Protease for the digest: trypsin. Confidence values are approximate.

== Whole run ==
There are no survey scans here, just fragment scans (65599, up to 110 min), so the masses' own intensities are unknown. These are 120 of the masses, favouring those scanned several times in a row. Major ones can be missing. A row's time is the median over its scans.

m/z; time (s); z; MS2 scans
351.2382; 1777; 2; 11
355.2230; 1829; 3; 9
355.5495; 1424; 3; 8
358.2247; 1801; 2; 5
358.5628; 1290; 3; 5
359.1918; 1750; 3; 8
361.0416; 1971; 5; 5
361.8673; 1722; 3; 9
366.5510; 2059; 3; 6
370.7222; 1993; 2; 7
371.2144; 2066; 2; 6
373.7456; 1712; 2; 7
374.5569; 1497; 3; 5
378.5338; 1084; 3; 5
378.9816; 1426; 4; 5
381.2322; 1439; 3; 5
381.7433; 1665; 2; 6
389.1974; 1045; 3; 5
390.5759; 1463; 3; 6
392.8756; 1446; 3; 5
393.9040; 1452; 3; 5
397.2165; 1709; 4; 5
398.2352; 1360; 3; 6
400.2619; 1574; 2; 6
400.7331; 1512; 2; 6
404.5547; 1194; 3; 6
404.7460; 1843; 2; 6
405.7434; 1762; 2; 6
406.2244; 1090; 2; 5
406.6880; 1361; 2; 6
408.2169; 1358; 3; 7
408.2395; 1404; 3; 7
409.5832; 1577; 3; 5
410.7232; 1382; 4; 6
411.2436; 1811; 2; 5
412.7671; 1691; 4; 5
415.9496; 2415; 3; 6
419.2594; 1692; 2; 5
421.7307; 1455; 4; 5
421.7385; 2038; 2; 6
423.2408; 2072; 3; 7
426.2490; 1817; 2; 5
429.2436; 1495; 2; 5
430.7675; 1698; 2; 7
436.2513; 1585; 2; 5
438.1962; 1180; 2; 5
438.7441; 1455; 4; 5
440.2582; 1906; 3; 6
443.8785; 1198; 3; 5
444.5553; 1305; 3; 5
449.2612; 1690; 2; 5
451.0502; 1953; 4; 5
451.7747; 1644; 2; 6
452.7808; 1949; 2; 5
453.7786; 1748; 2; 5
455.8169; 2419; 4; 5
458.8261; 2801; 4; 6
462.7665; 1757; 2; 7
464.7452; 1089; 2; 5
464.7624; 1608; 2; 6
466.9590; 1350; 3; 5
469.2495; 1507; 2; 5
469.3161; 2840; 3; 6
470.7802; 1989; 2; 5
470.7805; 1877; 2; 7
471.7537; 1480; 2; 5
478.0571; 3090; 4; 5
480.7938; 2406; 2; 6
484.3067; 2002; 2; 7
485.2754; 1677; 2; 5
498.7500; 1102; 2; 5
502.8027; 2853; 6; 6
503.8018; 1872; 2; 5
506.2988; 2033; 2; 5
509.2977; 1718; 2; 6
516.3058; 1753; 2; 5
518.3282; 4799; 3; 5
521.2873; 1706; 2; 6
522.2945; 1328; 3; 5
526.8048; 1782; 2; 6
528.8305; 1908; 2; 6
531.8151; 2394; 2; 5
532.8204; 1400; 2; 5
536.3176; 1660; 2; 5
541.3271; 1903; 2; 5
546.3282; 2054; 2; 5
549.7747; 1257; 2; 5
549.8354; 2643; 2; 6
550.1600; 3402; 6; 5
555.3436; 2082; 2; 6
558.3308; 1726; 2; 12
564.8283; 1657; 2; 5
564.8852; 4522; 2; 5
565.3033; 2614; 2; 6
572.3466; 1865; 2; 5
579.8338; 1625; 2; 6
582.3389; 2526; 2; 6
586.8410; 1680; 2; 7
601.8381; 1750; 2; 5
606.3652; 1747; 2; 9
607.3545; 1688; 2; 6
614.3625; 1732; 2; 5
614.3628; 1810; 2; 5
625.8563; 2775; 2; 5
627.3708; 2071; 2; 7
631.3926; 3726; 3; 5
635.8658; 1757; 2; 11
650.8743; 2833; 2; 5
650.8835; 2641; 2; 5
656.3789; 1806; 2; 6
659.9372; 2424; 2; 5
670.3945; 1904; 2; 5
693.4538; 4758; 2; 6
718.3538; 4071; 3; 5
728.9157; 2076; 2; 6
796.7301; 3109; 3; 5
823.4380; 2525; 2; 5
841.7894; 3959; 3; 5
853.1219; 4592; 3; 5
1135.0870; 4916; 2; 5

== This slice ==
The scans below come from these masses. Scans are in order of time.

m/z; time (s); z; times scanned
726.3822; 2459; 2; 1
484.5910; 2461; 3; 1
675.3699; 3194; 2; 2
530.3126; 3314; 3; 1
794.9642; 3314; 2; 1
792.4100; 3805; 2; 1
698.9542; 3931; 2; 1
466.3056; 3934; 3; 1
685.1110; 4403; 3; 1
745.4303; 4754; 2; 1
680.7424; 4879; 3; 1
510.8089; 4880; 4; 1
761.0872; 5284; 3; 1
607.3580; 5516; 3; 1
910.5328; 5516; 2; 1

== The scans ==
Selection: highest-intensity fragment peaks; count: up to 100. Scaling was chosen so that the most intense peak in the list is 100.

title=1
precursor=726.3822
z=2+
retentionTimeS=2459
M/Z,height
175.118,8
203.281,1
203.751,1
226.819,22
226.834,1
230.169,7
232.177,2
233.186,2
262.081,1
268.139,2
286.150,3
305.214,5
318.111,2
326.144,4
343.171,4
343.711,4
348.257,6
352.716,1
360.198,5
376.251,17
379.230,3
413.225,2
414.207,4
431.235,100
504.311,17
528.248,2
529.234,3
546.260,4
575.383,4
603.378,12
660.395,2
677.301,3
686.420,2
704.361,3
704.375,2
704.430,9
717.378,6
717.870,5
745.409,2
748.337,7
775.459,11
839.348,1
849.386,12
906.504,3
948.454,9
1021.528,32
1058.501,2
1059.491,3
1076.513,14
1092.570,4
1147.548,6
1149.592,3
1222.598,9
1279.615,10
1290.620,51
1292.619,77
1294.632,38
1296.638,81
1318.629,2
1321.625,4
Putative peptide: [TMTpro]-AQVTAMDAGQR
Chance of being right: 0.99
Runners-up: none found
Marked peaks:
175.12,y1
360.20,y3
431.24,y4
546.26,y5
677.30,y6
748.34,y7
849.39,y8
948.45,y9
1076.51,y10
376.25,b1
504.31,b2
603.38,b3
704.43,b4
775.46,b5
906.50,b6
1021.53,b7
1092.57,b8
1149.59,b9
286.15,y2-NH3
343.17,y3-NH3
413.23,y4-H2O
414.21,y4-NH3
528.25,y5-H2O
529.23,y5-NH3
1058.50,y10-H2O
1059.49,y10-NH3
686.42,b4-H2O
348.26,a1
575.38,a3
717.38,precursor-H2O++
717.87,precursor-NH3++
318.11,int(AMD)
305.21,tag ion

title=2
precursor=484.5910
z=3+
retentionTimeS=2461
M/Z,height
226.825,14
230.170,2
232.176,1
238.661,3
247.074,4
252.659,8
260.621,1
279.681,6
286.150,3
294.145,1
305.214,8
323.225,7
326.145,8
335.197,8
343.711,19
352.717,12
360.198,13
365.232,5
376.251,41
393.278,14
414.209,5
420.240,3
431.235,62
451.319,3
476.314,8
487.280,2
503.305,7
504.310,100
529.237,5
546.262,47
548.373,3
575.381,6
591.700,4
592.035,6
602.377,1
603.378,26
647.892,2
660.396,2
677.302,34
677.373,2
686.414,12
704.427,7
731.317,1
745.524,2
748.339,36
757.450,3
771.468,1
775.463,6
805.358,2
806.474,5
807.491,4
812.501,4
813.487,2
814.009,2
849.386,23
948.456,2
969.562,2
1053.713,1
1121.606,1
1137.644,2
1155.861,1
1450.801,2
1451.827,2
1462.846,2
The same neutral mass as scan 1, at another charge and at about the same time. Shared peaks include scan 1's b5, y3, y4, y5, y6, y7, y8 and y9.
Putative peptide: [TMTpro]-AQVTAMDAGQR
Chance of being right: 0.99
Runners-up: none found
Marked peaks:
360.20,y3
431.24,y4
546.26,y5
677.30,y6
748.34,y7
849.39,y8
948.46,y9
376.25,b1
504.31,b2
603.38,b3
704.43,b4
775.46,b5
286.15,y2-NH3
414.21,y4-NH3
529.24,y5-NH3
731.32,y7-NH3
487.28,b2-NH3
686.41,b4-H2O
757.45,b5-H2O
476.31,a2
575.38,a3
247.07,int(MD)
305.21,tag ion

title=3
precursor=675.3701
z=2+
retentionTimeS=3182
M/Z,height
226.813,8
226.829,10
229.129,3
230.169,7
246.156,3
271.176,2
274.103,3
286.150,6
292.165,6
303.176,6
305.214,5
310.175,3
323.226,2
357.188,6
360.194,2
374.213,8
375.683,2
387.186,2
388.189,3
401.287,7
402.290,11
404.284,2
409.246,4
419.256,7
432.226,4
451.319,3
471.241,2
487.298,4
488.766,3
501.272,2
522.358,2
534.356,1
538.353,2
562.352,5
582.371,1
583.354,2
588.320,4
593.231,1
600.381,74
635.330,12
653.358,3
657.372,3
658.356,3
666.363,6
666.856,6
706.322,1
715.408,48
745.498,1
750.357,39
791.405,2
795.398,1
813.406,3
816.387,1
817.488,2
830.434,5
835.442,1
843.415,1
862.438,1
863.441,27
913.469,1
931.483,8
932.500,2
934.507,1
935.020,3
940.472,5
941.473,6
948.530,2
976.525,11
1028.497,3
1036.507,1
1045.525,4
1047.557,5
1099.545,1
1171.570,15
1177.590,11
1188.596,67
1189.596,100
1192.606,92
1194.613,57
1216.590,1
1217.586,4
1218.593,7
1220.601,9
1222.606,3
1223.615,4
Putative peptide: [TMTpro]-NTDDLLAGAR
Chance of being right: 0.99
Runners-up: none found
Marked peaks:
246.16,y2
303.18,y3
374.21,y4
487.30,y5
600.38,y6
715.41,y7
830.43,y8
931.48,y9
419.26,b1
635.33,b3
750.36,b4
863.44,b5
976.53,b6
1047.56,b7
229.13,y2-NH3
286.15,y3-NH3
357.19,y4-NH3
583.35,y6-NH3
813.41,y8-NH3
913.47,y9-H2O
835.44,a5
948.53,a6
666.36,precursor-H2O++
666.86,precursor-NH3++
305.21,tag ion

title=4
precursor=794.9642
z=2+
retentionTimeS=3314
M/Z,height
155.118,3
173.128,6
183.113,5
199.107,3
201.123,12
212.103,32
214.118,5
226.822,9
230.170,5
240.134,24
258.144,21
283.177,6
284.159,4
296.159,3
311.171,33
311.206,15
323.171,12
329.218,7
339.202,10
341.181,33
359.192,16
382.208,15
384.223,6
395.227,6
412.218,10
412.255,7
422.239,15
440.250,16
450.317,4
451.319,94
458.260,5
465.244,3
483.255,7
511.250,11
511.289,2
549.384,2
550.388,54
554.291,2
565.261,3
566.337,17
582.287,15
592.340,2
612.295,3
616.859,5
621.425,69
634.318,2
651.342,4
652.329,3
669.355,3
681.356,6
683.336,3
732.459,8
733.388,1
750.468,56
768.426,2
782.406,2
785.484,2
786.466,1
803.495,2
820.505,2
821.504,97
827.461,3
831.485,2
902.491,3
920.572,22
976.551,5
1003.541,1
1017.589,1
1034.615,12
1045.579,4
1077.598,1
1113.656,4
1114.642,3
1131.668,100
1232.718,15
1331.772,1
Putative peptide: VGTVTPNVAEAVK[TMTpro]
Chance of being right: 0.98
Runners-up: none found
Marked peaks:
451.32,y1
550.39,y2
621.43,y3
750.47,y4
821.50,y5
920.57,y6
1034.62,y7
1131.67,y8
566.34,y8++
1232.72,y9
616.86,y9++
1331.77,y10
258.14,b3
458.26,b5
669.36,b7
768.43,b8
732.46,y4-H2O
803.50,y5-H2O
1017.59,y7-NH3
1113.66,y8-H2O
1114.64,y8-NH3
240.13,b3-H2O
339.20,b4-H2O
440.25,b5-H2O
651.34,b7-H2O
652.33,b7-NH3
173.13,int(TV-CO)
183.11,int(TV-H2O)
199.11,int(TP)
201.12,int(TV)
212.10,int(PN)
214.12,int(NV)
311.17,int(PNV)
359.19,int(GTVT)
382.21,int(PNVA)
412.22,int(VTPN)
511.25,int(PNVAE)
582.29,int(PNVAEA)

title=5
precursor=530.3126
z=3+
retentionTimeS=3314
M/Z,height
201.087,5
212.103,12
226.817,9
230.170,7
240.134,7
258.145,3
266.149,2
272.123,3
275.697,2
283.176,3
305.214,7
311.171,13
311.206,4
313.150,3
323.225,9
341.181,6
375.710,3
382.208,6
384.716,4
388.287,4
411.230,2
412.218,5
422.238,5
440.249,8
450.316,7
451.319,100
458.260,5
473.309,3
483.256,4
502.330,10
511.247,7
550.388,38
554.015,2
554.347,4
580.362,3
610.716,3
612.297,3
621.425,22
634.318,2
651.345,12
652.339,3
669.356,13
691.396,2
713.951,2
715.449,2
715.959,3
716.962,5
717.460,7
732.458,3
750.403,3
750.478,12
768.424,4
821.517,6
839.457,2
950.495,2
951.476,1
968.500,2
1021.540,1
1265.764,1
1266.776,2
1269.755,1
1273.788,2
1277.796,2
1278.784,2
Same neutral mass as scan 4, in a different charge state and at about the same time. The peaks in common include scan 4's b3, b5, b7, b8, y1, y2 and y3.
Putative peptide: VGTVTPNVAEAVK[TMTpro]
Chance of being right: 0.99
Runners-up: none found
Marked peaks:
451.32,y1
550.39,y2
275.70,y2++
621.43,y3
258.15,b3
458.26,b5
669.36,b7
768.42,b8
839.46,b9
968.50,b10
732.46,y4-H2O
240.13,b3-H2O
440.25,b5-H2O
651.35,b7-H2O
950.50,b10-H2O
951.48,b10-NH3
201.09,int(AE)
212.10,int(PN)
272.12,int(AEA)
311.17,int(PNV)
313.15,int(TPN)
382.21,int(PNVA)
412.22,int(VTPN)
511.25,int(PNVAE)
305.21,tag ion

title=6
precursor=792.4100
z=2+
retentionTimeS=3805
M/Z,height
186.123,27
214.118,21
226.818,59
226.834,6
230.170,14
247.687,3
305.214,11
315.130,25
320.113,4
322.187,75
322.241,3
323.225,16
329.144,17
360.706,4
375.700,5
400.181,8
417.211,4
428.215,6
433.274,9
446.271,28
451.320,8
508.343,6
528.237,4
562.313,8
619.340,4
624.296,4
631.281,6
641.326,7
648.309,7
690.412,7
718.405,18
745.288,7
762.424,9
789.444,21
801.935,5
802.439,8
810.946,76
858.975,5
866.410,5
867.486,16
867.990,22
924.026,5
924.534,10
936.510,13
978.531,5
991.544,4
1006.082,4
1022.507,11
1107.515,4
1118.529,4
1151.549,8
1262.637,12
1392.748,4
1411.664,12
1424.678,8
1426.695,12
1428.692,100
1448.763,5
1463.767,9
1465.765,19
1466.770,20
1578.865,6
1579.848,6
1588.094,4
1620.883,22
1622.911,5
Putative peptide: [TMTpro]-QQ[Deamidated]GVAFPNDFR
Chance of being right: 0.99
Runners-up: none found
Marked peaks:
322.19,y2
648.31,y5
866.41,y7
1022.51,y9
1151.55,y10
433.27,b1
562.31,b2
619.34,b3
718.41,b4
789.44,b5
936.51,b6
1262.64,b9
631.28,y5-NH3
690.41,a4
305.21,tag ion

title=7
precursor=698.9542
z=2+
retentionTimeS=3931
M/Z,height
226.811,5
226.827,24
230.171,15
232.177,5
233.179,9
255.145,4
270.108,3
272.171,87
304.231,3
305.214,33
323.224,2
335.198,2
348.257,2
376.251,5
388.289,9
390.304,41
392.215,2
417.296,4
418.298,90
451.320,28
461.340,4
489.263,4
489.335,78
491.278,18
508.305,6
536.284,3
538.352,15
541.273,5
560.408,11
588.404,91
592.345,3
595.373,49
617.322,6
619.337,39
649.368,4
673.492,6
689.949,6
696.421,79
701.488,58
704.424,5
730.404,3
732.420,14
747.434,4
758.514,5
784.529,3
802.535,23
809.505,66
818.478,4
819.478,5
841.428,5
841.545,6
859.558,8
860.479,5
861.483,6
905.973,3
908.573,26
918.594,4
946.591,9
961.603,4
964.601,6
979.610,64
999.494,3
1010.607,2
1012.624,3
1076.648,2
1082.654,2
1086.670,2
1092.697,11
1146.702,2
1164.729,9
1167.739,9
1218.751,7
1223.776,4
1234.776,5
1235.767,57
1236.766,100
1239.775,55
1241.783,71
Putative peptide: [TMTpro]-IAVITGSK[TMTpro]
Chance of being right: 0.99
Runners-up: none found
Marked peaks:
451.32,y1
538.35,y2
595.37,y3
696.42,y4
809.51,y5
908.57,y6
979.61,y7
418.30,b1
489.34,b2
588.40,b3
701.49,b4
802.54,b5
859.56,b6
946.59,b7
961.60,y7-H2O
784.53,b5-H2O
841.55,b6-H2O
390.30,a1
461.34,a2
560.41,a3
673.49,a4
918.59,a7
689.95,precursor-H2O++
305.21,tag ion

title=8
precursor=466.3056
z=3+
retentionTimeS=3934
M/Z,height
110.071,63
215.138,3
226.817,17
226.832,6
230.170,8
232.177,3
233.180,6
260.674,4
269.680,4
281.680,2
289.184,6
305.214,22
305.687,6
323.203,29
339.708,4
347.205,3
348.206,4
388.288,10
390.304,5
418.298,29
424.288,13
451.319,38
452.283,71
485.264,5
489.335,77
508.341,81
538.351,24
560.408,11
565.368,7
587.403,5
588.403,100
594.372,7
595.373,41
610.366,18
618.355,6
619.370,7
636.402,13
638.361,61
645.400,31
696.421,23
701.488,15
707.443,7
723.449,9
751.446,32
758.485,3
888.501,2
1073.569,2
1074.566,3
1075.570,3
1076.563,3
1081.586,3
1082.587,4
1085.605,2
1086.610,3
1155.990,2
Same neutral mass as scan 7, in a different charge state and at about the same time. Recurring here: scan 7's b1, b2, b3, b4, y1, y2, y3 and y4.
Putative peptide: [TMTpro]-IAVITGSK[TMTpro]
Chance of being right: 0.99
Runners-up: none found
Marked peaks:
451.32,y1
538.35,y2
269.68,y2++
595.37,y3
696.42,y4
418.30,b1
489.34,b2
588.40,b3
701.49,b4
260.67,y2-H2O++
289.18,y3-H2O++
339.71,y4-H2O++
390.30,a1
560.41,a3
305.21,tag ion

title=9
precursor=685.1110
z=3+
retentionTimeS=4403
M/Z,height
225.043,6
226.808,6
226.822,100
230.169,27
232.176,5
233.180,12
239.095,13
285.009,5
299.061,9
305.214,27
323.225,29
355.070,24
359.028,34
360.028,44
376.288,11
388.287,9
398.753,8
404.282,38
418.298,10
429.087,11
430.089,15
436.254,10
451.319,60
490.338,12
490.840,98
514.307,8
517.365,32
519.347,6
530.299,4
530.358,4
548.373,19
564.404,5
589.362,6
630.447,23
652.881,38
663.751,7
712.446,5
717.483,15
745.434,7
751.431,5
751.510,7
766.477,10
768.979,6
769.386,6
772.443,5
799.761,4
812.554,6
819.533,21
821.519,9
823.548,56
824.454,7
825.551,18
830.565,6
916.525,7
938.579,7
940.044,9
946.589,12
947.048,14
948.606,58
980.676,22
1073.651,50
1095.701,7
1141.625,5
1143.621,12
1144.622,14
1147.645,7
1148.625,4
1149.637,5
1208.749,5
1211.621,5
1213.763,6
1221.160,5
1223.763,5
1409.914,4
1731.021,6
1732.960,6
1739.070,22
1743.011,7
Putative peptide: [TMTpro]-VLLSLQDPK[TMTpro]K[TMTpro]
Chance of being right: 0.99
Runners-up: none found
Marked peaks:
451.32,y1
980.68,y3
490.84,y3++
1095.70,y4
1223.76,y5
712.45,y7++
768.98,y8++
404.28,b1
517.37,b2
630.45,b3
717.48,b4
830.57,b5
1073.65,b7
812.55,b5-H2O
376.29,a1
305.21,tag ion

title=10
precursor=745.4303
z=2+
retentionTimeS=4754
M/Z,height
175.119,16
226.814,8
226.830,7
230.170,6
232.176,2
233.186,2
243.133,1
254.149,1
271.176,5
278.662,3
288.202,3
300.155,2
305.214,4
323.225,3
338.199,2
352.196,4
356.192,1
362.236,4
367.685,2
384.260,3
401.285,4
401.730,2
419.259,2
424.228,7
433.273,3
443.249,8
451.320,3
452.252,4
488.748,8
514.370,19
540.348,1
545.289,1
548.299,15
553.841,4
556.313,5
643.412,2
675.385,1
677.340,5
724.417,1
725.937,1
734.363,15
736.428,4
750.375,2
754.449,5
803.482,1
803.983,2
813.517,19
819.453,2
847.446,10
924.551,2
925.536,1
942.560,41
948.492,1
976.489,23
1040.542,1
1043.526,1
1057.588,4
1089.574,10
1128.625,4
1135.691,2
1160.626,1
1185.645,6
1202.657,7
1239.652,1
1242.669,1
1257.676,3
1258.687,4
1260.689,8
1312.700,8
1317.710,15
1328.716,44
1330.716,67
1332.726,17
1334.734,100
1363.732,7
Putative peptide: [TMTpro]-GADEGIELLIR
Chance of being right: 0.99
Runners-up: none found
Marked peaks:
175.12,y1
288.20,y2
401.29,y3
514.37,y4
643.41,y5
813.52,y7
942.56,y8
1057.59,y9
1128.63,y10
362.24,b1
433.27,b2
548.30,b3
677.34,b4
734.36,b5
847.45,b6
976.49,b7
1089.57,b8
1202.66,b9
271.18,y2-NH3
384.26,y3-NH3
924.55,y8-H2O
925.54,y8-NH3
819.45,a6
948.49,a7
736.43,precursor-H2O++
300.16,int(EGI)
305.21,tag ion

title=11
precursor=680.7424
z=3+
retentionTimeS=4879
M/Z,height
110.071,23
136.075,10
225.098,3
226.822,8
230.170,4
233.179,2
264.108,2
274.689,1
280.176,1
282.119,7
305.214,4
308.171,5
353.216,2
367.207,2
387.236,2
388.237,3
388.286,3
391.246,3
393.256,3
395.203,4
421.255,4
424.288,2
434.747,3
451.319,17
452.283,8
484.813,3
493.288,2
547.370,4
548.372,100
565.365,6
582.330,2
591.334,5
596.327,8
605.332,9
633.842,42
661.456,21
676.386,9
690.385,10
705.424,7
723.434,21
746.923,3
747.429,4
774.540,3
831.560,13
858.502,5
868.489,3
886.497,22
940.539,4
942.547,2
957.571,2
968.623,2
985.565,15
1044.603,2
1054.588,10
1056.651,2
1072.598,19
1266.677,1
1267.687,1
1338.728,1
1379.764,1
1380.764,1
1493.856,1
Putative peptide: [TMTpro]-FLGTYVSHGILPK[TMTpro]
Chance of being right: 0.99
Runners-up: none found
Marked peaks:
451.32,y1
548.37,y2
274.69,y2++
661.46,y3
774.54,y4
831.56,y5
968.62,y6
484.81,y6++
452.28,b1
565.37,b2
723.43,b4
886.50,b5
985.57,b6
1072.60,b7
605.33,b8++
1266.68,b9
633.84,b9++
1379.76,b10
690.39,b10++
746.92,b11++
705.42,b4-H2O
868.49,b5-H2O
1054.59,b7-H2O
596.33,b8-H2O++
424.29,a1
858.50,a5
957.57,a6
1044.60,a7
225.10,int(SH)
264.11,int(SHG-H2O)
282.12,int(SHG)
308.17,int(HGI)
395.20,int(SHGI)
421.26,int(HGIL)
110.07,immonium H
136.08,immonium Y
305.21,tag ion
747.43,b11++ isotope
1267.69,b9 isotope
1380.76,b10 isotope

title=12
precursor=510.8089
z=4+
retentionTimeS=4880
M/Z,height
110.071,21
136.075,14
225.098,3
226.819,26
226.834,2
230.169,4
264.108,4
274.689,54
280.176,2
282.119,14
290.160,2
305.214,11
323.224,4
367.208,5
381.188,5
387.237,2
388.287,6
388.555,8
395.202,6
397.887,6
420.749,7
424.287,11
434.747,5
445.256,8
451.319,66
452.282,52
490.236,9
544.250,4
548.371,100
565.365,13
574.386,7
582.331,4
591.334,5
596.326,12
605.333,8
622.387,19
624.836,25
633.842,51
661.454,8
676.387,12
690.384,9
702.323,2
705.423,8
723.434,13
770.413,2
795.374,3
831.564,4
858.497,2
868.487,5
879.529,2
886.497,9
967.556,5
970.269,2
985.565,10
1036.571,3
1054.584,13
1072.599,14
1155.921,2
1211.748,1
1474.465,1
Same neutral mass as scan 11, at another charge and at about the same time. Shared peaks include scan 11's b8++, b9++, b10++, y1, y2, y2++, y3 and y5.
Putative peptide: [TMTpro]-FLGTYVSHGILPK[TMTpro]
Chance of being right: 0.99
Runners-up: none found
Marked peaks:
451.32,y1
548.37,y2
274.69,y2++
661.45,y3
831.56,y5
452.28,b1
565.37,b2
622.39,b3
723.43,b4
886.50,b5
985.57,b6
1072.60,b7
605.33,b8++
633.84,b9++
690.38,b10++
705.42,b4-H2O
868.49,b5-H2O
967.56,b6-H2O
1054.58,b7-H2O
596.33,b8-H2O++
624.84,b9-H2O++
424.29,a1
858.50,a5
225.10,int(SH)
264.11,int(SHG-H2O)
282.12,int(SHG)
381.19,int(VSHG)
395.20,int(SHGI)
110.07,immonium H
136.08,immonium Y
305.21,tag ion

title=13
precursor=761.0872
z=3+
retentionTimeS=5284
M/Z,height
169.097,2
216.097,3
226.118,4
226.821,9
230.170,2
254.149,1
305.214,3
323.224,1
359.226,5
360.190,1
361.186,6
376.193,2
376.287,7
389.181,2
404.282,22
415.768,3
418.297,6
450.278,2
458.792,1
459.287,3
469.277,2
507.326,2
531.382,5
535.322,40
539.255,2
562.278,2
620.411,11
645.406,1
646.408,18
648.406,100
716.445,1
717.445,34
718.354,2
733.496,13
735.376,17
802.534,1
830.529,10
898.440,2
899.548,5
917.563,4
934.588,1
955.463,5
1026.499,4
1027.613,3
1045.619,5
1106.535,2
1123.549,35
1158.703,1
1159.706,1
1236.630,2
Putative peptide: [TMTpro]-LIDALSQLPAGYPVYSNR
Chance of being right: 0.99
Runners-up: none found
Marked peaks:
376.19,y3
539.26,y4
735.38,y6
898.44,y7
955.46,y8
1026.50,y9
1123.55,y10
562.28,y10++
1236.63,y11
418.30,b1
531.38,b2
646.41,b3
717.45,b4
830.53,b5
917.56,b6
1045.62,b7
1158.70,b8
718.35,y6-NH3
899.55,b6-H2O
1027.61,b7-H2O
802.53,a5
226.12,int(PAG)
360.19,int(YPV)
389.18,int(PAGY)
305.21,tag ion
1159.71,b8 isotope

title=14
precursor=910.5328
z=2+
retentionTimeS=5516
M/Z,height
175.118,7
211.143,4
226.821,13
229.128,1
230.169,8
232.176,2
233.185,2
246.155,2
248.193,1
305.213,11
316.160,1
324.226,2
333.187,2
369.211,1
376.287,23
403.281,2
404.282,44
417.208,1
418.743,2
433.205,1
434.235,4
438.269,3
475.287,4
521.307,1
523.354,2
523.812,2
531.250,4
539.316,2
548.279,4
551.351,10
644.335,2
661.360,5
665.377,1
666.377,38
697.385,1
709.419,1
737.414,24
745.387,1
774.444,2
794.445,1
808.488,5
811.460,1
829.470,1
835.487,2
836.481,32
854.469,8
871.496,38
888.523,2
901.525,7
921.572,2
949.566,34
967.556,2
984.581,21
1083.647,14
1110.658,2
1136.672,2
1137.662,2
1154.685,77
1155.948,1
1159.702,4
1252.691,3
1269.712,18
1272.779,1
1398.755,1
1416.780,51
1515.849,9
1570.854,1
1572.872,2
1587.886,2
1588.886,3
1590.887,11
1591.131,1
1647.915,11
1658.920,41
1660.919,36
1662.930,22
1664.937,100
Putative peptide: [TMTpro]-VFDAVLPLLNTSAR
Chance of being right: 0.99
Runners-up: none found
Marked peaks:
175.12,y1
246.16,y2
333.19,y3
434.24,y4
548.28,y5
661.36,y6
774.44,y7
871.50,y8
984.58,y9
1083.65,y10
1154.69,y11
1269.71,y12
1416.78,y13
404.28,b1
551.35,b2
666.38,b3
737.41,b4
836.48,b5
949.57,b6
1159.70,b8
1272.78,b9
229.13,y2-NH3
316.16,y3-NH3
417.21,y4-NH3
531.25,y5-NH3
644.34,y6-NH3
854.47,y8-NH3
967.56,y9-NH3
1136.67,y11-H2O
1137.66,y11-NH3
1252.69,y12-NH3
376.29,a1
523.35,a2
709.42,a4
808.49,a5
921.57,a6
901.53,precursor-H2O++
211.14,int(LP)
324.23,int(LPL)
433.21,int(FDAV)
438.27,int(PLLN)
539.32,int(PLLNT)
305.21,tag ion

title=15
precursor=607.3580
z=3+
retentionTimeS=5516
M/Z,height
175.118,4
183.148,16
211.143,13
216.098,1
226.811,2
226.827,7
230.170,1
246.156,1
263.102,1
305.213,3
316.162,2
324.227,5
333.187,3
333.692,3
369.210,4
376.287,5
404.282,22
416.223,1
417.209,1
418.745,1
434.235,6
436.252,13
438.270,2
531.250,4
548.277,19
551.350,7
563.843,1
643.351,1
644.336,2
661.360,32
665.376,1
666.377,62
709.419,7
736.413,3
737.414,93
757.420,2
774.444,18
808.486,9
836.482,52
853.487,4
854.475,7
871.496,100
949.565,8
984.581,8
The same neutral mass as scan 14, at another charge and at about the same time. Shared peaks include that scan's y2, y3, y4, y5, y6, y7, y8 and y9.
Putative peptide: [TMTpro]-VFDAVLPLLNTSAR
Chance of being right: 0.99
Runners-up: none found
Marked peaks:
175.12,y1
246.16,y2
333.19,y3
434.24,y4
548.28,y5
661.36,y6
774.44,y7
871.50,y8
436.25,y8++
984.58,y9
404.28,b1
551.35,b2
666.38,b3
737.41,b4
836.48,b5
949.57,b6
316.16,y3-NH3
416.22,y4-H2O
417.21,y4-NH3
531.25,y5-NH3
643.35,y6-H2O
644.34,y6-NH3
757.42,y7-NH3
853.49,y8-H2O
854.48,y8-NH3
376.29,a1
709.42,a4
808.49,a5
183.15,int(LP-CO)
211.14,int(LP)
216.10,int(NT)
263.10,int(FD)
324.23,int(LPL)
438.27,int(PLLN)
305.21,tag ion

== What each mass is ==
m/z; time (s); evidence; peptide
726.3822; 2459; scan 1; [TMTpro]-AQVTAMDAGQR
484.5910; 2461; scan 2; [TMTpro]-AQVTAMDAGQR
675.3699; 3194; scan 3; [TMTpro]-NTDDLLAGAR
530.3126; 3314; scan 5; VGTVTPNVAEAVK[TMTpro]
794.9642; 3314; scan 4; VGTVTPNVAEAVK[TMTpro]
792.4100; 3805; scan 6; [TMTpro]-QQ[Deamidated]GVAFPNDFR
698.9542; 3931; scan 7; [TMTpro]-IAVITGSK[TMTpro]
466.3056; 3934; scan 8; [TMTpro]-IAVITGSK[TMTpro]
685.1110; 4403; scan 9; [TMTpro]-VLLSLQDPK[TMTpro]K[TMTpro]
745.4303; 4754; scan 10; [TMTpro]-GADEGIELLIR
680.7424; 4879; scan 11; [TMTpro]-FLGTYVSHGILPK[TMTpro]
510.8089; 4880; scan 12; [TMTpro]-FLGTYVSHGILPK[TMTpro]
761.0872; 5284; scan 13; [TMTpro]-LIDALSQLPAGYPVYSNR
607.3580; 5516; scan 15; [TMTpro]-VFDAVLPLLNTSAR
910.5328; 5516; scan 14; [TMTpro]-VFDAVLPLLNTSAR